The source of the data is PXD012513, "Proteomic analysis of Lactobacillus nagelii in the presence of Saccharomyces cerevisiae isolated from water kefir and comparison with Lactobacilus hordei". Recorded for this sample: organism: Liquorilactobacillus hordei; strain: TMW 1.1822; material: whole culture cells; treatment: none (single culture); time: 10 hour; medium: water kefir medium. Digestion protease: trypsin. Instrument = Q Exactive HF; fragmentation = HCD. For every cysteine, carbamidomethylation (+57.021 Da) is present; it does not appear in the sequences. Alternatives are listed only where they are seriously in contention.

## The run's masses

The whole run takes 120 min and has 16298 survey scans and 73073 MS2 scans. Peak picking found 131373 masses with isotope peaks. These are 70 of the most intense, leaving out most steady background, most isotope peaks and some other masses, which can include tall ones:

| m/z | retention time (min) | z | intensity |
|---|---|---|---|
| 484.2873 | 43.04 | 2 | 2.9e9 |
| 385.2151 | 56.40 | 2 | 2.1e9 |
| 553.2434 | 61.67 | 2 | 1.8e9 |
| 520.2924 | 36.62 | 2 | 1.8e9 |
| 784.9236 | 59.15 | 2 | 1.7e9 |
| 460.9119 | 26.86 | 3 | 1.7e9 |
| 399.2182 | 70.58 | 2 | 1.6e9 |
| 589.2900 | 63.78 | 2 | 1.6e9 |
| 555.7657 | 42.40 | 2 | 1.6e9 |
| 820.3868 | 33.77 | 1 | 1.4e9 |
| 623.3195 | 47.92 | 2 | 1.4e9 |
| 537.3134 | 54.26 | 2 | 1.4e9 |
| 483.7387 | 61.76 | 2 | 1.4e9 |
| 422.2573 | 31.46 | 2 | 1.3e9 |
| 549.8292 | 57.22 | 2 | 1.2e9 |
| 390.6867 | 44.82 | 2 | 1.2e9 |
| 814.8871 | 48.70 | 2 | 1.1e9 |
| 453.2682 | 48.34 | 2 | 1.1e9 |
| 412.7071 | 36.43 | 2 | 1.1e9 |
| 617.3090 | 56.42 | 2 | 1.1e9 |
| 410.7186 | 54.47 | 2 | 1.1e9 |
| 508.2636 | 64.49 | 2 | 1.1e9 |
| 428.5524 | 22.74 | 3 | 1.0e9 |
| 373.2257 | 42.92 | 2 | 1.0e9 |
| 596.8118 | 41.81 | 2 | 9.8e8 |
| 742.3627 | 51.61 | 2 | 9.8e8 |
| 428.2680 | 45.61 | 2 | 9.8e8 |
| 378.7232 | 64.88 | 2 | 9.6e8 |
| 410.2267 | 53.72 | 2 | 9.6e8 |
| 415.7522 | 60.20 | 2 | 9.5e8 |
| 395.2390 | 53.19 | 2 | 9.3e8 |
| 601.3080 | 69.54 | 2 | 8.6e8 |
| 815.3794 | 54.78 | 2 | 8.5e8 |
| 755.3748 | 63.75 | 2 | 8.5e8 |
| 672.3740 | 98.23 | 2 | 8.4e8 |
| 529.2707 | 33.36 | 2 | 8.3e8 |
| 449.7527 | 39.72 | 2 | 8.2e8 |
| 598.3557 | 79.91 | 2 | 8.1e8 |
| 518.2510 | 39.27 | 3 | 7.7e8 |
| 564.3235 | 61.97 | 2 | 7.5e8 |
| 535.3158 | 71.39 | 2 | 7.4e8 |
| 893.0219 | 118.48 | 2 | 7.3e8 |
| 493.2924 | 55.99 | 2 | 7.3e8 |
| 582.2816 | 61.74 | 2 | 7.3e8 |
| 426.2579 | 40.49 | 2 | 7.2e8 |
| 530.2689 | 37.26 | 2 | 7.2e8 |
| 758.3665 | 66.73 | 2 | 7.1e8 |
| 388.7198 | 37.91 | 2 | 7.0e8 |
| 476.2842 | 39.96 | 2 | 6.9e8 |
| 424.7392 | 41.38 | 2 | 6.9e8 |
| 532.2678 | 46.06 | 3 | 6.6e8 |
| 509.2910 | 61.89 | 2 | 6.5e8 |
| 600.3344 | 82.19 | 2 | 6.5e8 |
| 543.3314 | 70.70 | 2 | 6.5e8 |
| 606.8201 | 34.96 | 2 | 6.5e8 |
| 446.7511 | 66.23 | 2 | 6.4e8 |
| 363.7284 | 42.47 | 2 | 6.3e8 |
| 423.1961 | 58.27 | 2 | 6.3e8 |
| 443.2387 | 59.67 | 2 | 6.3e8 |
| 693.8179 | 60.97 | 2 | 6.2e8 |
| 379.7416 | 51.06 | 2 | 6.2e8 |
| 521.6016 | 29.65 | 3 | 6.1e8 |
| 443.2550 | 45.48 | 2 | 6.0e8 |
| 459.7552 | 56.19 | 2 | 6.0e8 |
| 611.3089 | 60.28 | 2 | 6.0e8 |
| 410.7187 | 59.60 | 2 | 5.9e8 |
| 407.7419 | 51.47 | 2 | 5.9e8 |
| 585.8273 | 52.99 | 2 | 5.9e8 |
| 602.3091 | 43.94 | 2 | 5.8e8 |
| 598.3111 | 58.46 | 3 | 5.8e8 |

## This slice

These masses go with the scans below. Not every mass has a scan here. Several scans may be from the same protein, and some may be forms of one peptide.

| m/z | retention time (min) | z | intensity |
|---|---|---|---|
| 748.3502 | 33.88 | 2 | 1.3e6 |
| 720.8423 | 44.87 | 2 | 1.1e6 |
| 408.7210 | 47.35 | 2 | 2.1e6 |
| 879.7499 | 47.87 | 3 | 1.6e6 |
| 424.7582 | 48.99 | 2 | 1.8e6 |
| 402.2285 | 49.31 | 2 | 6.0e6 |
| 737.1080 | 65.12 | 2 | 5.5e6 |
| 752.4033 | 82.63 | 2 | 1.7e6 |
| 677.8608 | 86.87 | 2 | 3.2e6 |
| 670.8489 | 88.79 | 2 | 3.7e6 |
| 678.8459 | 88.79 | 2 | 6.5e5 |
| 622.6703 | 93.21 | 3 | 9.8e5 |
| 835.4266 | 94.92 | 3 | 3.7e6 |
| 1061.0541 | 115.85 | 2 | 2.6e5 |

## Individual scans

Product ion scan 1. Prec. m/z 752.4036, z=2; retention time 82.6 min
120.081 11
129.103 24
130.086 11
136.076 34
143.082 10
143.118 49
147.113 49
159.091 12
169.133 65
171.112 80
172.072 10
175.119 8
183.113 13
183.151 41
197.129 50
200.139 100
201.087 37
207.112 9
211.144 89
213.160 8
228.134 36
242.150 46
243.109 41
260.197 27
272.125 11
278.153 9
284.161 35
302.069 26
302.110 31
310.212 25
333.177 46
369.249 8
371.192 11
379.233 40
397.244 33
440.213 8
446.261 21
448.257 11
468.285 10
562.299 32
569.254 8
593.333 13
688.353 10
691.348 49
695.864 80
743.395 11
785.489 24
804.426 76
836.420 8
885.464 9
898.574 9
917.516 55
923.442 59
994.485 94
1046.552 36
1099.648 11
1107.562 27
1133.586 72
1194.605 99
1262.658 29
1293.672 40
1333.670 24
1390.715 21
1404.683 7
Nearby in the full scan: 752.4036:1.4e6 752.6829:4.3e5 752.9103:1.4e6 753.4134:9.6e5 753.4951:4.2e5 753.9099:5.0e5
Fragment matches: 147.113 y1 | 333.177 y3 | 446.261 y4 | 593.333 y5 | 836.420 y7 | 923.442 y8 | 994.485 y9 | 1107.562 y10 | 1194.605 y11 | 1293.672 y12 | 1390.715 y13 | 695.864 y13++ | 211.144 b2 | 310.212 b3 | 397.244 b4 | 129.103 y1-H2O | 130.086 y1-NH3 | 379.233 b4-H2O | 183.151 a2 | 369.249 a4 | 743.395 precursor-H2O++ | 284.161 internal PVS | 120.081 imm F
Assignment: IPVSLASNEFIGEK (prob. 0.99)
Source protein: Thiamine diphosphokinase (BSQ49_07625, A0A3S6QPZ1, Liquorilactobacillus hordei)
Looks chimeric with: VAAESEILENGLMK, charge 2, m/z 752.39; its peaks: 171.112 b2 | 242.150 b3 | 278.153 y2 | 371.192 b4 | 448.257 y4 | 562.299 y5 | 691.348 y6 | 804.426 y7 | 917.516 y8 | 1046.552 y9 | 1133.586 y10 | 1333.670 y12

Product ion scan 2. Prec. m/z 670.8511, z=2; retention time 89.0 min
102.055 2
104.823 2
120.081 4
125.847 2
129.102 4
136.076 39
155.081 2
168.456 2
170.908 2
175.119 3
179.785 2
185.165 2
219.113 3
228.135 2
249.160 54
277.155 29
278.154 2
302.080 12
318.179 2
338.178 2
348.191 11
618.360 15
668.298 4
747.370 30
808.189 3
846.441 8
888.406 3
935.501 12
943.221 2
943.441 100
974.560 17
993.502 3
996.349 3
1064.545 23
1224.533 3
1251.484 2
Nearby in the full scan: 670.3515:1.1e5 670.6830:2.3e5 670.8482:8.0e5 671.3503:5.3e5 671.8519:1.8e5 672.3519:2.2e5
Fragment matches: 747.370 y7 | 846.441 y8 | 993.502 y9 | 1064.545 y10 | 277.155 b2 | 348.191 b3 | 129.102 y1-H2O | 249.160 a2 | 219.113 internal AF | 318.179 internal AFV | 102.055 imm E | 120.081 imm F | 136.076 imm Y
Assignment: YLAFVPMSGVEK (prob. 0.90)
Source protein: Thiamine diphosphokinase (BSQ49_07625, A0A3S6QPZ1, Liquorilactobacillus hordei)

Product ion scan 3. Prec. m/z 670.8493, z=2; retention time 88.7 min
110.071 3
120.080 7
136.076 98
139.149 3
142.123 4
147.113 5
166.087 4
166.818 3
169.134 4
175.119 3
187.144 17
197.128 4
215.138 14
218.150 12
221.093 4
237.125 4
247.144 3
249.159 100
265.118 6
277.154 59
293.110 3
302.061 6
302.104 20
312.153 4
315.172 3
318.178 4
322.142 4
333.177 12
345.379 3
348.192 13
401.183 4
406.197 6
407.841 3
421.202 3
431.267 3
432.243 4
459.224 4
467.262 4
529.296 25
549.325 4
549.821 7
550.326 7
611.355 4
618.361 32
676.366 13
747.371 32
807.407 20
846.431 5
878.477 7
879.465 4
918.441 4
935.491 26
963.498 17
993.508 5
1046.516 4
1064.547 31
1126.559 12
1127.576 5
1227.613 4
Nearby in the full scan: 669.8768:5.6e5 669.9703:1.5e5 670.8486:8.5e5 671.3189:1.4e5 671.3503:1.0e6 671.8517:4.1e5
Same precursor as scan 2 and at about the same time. Shared peaks include that scan's b2, b3, y7, y8, y9 and y10.
Fragment matches: 147.113 y1 | 432.243 y4 | 747.371 y7 | 846.431 y8 | 993.508 y9 | 1064.547 y10 | 277.154 b2 | 348.192 b3 | 249.159 a2 | 169.134 internal VP-CO | 197.128 internal VP | 247.144 internal FV | 431.267 internal LAFV | 120.080 imm F | 136.076 imm Y
Assignment: YLAFVPMSGVEK (prob. 0.95)
Source protein: Thiamine diphosphokinase (BSQ49_07625, A0A3S6QPZ1, Liquorilactobacillus hordei)

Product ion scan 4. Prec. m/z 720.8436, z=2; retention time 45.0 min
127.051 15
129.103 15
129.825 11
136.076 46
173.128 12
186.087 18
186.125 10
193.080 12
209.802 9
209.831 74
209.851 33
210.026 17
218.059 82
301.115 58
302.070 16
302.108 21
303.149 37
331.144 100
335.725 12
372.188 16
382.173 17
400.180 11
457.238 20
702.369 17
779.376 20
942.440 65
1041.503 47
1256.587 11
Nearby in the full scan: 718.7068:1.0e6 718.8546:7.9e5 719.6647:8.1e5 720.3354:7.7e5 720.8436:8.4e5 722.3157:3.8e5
Fragment matches: 779.376 y7 | 942.440 y8 | 1041.503 y9 | 186.087 b2 | 301.115 b3 | 400.180 b4 | 129.103 y1-H2O | 382.173 b4-H2O | 372.188 a4 | 136.076 imm Y
Assignment: GQDVVYNCTASVK (prob. 0.90)
Source protein: NAD-dependent epimerase/dehydratase domain-containing protein (BSQ49_10605, A0A3Q8CAK6, Liquorilactobacillus hordei)

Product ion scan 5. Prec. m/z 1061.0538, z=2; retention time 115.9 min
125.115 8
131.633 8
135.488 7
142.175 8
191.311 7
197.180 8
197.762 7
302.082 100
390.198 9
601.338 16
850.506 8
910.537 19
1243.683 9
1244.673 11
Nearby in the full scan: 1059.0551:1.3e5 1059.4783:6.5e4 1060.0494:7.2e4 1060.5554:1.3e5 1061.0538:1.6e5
Fragment matches: 601.338 y6 | 910.537 y9 | 1243.683 y12 | 390.198 b3
Assignment: LFELNQMGEFPIVGQGLAR at M+2 (prob. 0.55)
Source protein: NAD-dependent epimerase/dehydratase domain-containing protein (BSQ49_10605, A0A3Q8CAK6, Liquorilactobacillus hordei), if the peptide is right

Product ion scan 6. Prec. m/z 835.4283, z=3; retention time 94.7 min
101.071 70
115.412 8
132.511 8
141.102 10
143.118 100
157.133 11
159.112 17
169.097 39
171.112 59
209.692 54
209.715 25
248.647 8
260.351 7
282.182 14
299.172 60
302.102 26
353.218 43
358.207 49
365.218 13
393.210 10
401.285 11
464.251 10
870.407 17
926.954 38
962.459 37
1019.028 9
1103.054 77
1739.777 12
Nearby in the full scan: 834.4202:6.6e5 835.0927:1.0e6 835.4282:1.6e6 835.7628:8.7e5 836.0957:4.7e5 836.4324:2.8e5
Fragment matches: 401.285 y3 | 1739.777 y15 | 870.407 y15++ | 926.954 y16++ | 962.459 y17++ | 1019.028 y18++ | 1103.054 y20++ | 171.112 b2 | 299.172 b3 | 143.118 a2 | 141.102 internal PA-CO | 169.097 internal PA | 282.182 internal PAI | 353.218 internal PAIA | 101.071 imm Q
Assignment: GIQPAIAIGDFDSSTKEEQDLIR at M+1 (prob. 0.90)
Source protein: Thiamine diphosphokinase (BSQ49_07625, A0A3S6QPZ1, Liquorilactobacillus hordei)

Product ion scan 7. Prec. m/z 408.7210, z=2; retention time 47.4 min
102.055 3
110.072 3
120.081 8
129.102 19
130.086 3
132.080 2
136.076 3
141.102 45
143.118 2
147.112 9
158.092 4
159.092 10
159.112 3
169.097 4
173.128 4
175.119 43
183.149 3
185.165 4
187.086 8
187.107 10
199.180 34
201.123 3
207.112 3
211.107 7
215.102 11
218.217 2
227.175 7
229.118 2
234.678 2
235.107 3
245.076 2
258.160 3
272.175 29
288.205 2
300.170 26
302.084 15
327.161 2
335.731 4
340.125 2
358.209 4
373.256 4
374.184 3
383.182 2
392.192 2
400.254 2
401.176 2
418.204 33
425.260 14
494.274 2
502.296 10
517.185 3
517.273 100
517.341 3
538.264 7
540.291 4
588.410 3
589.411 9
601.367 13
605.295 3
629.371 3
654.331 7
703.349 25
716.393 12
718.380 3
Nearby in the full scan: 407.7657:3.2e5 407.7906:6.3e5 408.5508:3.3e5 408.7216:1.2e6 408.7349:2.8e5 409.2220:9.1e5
Fragment matches: 175.119 y1 | 418.204 y4 | 517.273 y5 | 703.349 y6 | 300.170 b2 | 158.092 y1-NH3 | 401.176 y4-NH3 | 272.175 a2 | 159.092 imm W
Assignment: IWVGADR (prob. 0.95)
Source protein: Thiamine diphosphokinase (BSQ49_07625, A0A3S6QPZ1, Liquorilactobacillus hordei)
Looks chimeric with: VDVEVVR, charge 2, m/z 408.23; its peaks: 215.102 b2 | 373.256 y3 | 502.296 y4 | 601.367 y5 | 716.393 y6

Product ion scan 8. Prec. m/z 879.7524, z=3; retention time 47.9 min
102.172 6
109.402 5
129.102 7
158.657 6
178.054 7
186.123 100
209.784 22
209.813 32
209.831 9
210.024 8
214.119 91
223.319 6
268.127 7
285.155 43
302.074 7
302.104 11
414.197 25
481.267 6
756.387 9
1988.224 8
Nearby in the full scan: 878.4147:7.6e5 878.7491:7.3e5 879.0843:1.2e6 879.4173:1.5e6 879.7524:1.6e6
Fragment matches: no ion series assigned
Assignment: none found

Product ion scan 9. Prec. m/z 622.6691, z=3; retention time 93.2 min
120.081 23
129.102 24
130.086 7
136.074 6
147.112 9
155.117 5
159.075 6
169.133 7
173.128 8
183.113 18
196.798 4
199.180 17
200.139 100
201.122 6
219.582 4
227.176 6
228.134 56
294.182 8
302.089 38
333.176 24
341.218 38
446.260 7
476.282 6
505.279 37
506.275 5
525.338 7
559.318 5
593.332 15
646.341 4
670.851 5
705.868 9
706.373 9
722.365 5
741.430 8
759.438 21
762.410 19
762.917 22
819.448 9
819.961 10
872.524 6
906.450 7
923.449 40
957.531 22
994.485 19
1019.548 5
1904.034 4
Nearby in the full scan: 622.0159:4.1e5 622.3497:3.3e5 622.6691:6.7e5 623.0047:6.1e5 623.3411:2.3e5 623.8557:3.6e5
Against scan 1, this peptide measures about 362.19 Da heavier. Shared peaks include that scan's y1, y3, y4, y5, y8 and y9. Shifted by that mass: scan 1's b4 to 759.438 (b7 here).
Fragment matches: 147.112 y1 | 333.176 y3 | 446.260 y4 | 593.332 y5 | 722.365 y6 | 923.449 y8 | 994.485 y9 | 476.282 b4 | 759.438 b7 | 872.524 b8 | 129.102 y1-H2O | 130.086 y1-NH3 | 741.430 b7-H2O | 120.081 imm F
Assignment: SFKIPVSLASNEFIGEK (prob. 0.99)
Source protein: Thiamine diphosphokinase (BSQ49_07625, A0A3S6QPZ1, Liquorilactobacillus hordei)

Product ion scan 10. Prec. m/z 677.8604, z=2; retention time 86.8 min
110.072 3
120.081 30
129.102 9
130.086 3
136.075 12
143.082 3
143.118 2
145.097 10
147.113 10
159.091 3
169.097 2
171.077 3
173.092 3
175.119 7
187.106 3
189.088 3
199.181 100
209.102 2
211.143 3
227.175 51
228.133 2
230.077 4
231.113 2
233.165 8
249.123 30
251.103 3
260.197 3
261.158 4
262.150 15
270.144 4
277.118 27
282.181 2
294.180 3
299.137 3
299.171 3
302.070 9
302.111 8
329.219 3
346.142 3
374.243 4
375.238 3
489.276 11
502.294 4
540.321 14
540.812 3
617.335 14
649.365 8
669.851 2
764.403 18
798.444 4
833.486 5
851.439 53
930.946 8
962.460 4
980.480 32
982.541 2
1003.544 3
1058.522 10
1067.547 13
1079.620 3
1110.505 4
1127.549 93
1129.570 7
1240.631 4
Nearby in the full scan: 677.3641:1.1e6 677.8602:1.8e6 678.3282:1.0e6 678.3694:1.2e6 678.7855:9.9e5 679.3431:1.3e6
Fragment matches: 175.119 y1 | 262.150 y2 | 375.238 y3 | 489.276 y4 | 617.335 y5 | 764.403 y6 | 851.439 y7 | 980.480 y8 | 1127.549 y9 | 1240.631 y10 | 227.175 b2 | 374.243 b3 | 962.460 b8-NH3 | 199.181 a2 | 228.133 internal NI | 233.165 internal IF-CO | 249.123 internal FE-CO | 261.158 internal IF | 277.118 internal FE | 120.081 imm F
Assignment: IIFESFQNISR at M+1 (prob. 0.99)
Source protein: Thiamine diphosphokinase (BSQ49_07625, A0A3S6QPZ1, Liquorilactobacillus hordei)

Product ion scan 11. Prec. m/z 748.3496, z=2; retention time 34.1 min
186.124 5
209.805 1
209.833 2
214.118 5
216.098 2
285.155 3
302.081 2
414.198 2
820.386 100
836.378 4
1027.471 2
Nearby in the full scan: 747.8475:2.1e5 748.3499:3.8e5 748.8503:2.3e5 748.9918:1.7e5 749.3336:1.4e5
Fragment matches: no ion series assigned
Assignment: unidentified

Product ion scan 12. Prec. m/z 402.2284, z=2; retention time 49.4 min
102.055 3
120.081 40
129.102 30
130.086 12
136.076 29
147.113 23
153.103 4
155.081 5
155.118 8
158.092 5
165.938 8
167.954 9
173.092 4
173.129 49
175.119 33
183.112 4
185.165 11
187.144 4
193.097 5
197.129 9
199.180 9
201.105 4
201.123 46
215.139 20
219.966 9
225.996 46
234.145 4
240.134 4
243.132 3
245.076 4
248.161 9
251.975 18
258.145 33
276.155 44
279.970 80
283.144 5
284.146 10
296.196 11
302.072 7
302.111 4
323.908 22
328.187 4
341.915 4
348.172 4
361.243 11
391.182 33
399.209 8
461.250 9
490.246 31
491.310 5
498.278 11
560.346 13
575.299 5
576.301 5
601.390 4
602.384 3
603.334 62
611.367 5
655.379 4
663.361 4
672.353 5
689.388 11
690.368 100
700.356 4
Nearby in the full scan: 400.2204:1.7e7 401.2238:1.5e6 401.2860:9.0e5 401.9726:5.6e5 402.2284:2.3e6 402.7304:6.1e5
Fragment matches: 147.113 y1 | 276.155 y2 | 391.182 y3 | 490.246 y4 | 603.334 y5 | 690.368 y6 | 201.123 b2 | 129.102 y1-H2O | 130.086 y1-NH3 | 258.145 y2-H2O | 672.353 y6-H2O | 183.112 b2-H2O | 296.196 b3-H2O | 173.129 a2 | 245.076 internal DE | 328.187 internal LVD | 102.055 imm E
Assignment: LSLVDEK (prob. 0.98)
Source protein: Thiamine diphosphokinase (BSQ49_07625, A0A3S6QPZ1, Liquorilactobacillus hordei)

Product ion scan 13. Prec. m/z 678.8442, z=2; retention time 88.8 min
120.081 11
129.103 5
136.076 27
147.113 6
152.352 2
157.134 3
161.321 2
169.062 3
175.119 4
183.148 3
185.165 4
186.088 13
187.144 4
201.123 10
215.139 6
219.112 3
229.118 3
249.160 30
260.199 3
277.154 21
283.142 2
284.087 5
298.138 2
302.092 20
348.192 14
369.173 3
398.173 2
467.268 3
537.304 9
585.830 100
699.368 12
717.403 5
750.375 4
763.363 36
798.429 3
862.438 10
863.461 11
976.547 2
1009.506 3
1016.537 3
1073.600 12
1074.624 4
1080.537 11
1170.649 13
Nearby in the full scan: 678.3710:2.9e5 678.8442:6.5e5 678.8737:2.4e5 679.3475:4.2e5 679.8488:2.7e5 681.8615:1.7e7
Compared with scan 2, the neutral mass is about 15.99 Da heavier. Recurring here: scan 2's b2 and b3. Moved by the same mass: scan 2's y7 to 763.363, y8 to 862.438, y9 to 1009.506, y10 to 1080.537.
Fragment matches: 147.113 y1 | 763.363 y7 | 862.438 y8 | 1009.506 y9 | 1080.537 y10 | 277.154 b2 | 348.192 b3 | 129.103 y1-H2O | 699.368 y7-CH4SO | 1016.537 y10-CH4SO | 249.160 a2 | 120.081 imm F | 136.076 imm Y
Assignment: YLAFVPM(ox)SGVEK (prob. 0.90)
Source protein: Thiamine diphosphokinase (BSQ49_07625, A0A3S6QPZ1, Liquorilactobacillus hordei)

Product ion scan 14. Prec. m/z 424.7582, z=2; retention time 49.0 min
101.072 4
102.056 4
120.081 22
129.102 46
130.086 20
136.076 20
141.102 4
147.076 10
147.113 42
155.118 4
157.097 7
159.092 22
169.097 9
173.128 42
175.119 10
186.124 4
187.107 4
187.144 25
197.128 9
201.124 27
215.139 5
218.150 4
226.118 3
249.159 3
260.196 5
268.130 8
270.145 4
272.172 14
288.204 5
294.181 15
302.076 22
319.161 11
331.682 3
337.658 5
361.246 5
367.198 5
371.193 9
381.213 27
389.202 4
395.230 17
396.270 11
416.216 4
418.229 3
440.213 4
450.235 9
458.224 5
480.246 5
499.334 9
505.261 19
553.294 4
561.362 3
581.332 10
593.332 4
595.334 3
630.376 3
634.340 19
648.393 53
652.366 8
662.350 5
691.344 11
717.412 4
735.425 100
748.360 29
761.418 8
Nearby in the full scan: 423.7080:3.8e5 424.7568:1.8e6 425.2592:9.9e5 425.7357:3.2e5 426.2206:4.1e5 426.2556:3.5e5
Fragment matches: 147.113 y1 | 260.196 y2 | 361.246 y3 | 561.362 y5 | 648.393 y6 | 735.425 y7 | 201.124 b2 | 129.102 y1-H2O | 130.086 y1-NH3 | 630.376 y6-H2O | 717.412 y7-H2O | 270.145 b3-H2O | 173.128 a2 | 389.202 internal SSLT
Assignment: ISSSLTIK (prob. 0.99)
Source protein: Threonine/serine exporter-like N-terminal domain-containing protein (BSQ49_09605, A0A3Q8CY10, Liquorilactobacillus hordei)

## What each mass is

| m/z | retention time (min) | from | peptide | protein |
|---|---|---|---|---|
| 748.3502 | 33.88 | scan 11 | unlabelled | - |
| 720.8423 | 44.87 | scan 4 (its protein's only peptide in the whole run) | GQDVVYNCTASVK | NAD-dependent epimerase/dehydratase domain-containing protein (A0A3Q8CAK6) (rests on one peptide) |
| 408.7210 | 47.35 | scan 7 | IWVGADR | Thiamine diphosphokinase (A0A3S6QPZ1) |
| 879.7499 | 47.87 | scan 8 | unlabelled | - |
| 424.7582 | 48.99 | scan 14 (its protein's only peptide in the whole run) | ISSSLTIK | Threonine/serine exporter-like N-terminal domain-containing protein (A0A3Q8CY10) (rests on one peptide) |
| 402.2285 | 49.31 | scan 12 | LSLVDEK | Thiamine diphosphokinase (A0A3S6QPZ1) |
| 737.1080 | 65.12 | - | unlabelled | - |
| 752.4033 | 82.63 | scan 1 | IPVSLASNEFIGEK | Thiamine diphosphokinase (A0A3S6QPZ1) |
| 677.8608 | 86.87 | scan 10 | IIFESFQNISR at M+1 | Thiamine diphosphokinase (A0A3S6QPZ1) |
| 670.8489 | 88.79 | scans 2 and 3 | YLAFVPMSGVEK | Thiamine diphosphokinase (A0A3S6QPZ1) |
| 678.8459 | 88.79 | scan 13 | YLAFVPM(ox)SGVEK | Thiamine diphosphokinase (A0A3S6QPZ1) |
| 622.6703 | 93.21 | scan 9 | SFKIPVSLASNEFIGEK | Thiamine diphosphokinase (A0A3S6QPZ1) |
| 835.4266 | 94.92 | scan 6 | GIQPAIAIGDFDSSTKEEQDLIR at M+1 | Thiamine diphosphokinase (A0A3S6QPZ1) |
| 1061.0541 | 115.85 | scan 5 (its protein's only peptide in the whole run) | LFELNQMGEFPIVGQGLAR at M+2 (uncertain) | NAD-dependent epimerase/dehydratase domain-containing protein (A0A3Q8CAK6), if the peptide is right (rests on one peptide) |

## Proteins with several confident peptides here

- Scans 1, 2, 3, 6, 7, 9, 10, 12 and 13: 7 peptides of Thiamine diphosphokinase (BSQ49_07625, A0A3S6QPZ1, Liquorilactobacillus hordei). These scans cover residues 26-32, 41-63, 87-97, 157-175 and 182-198 of its 215 residues.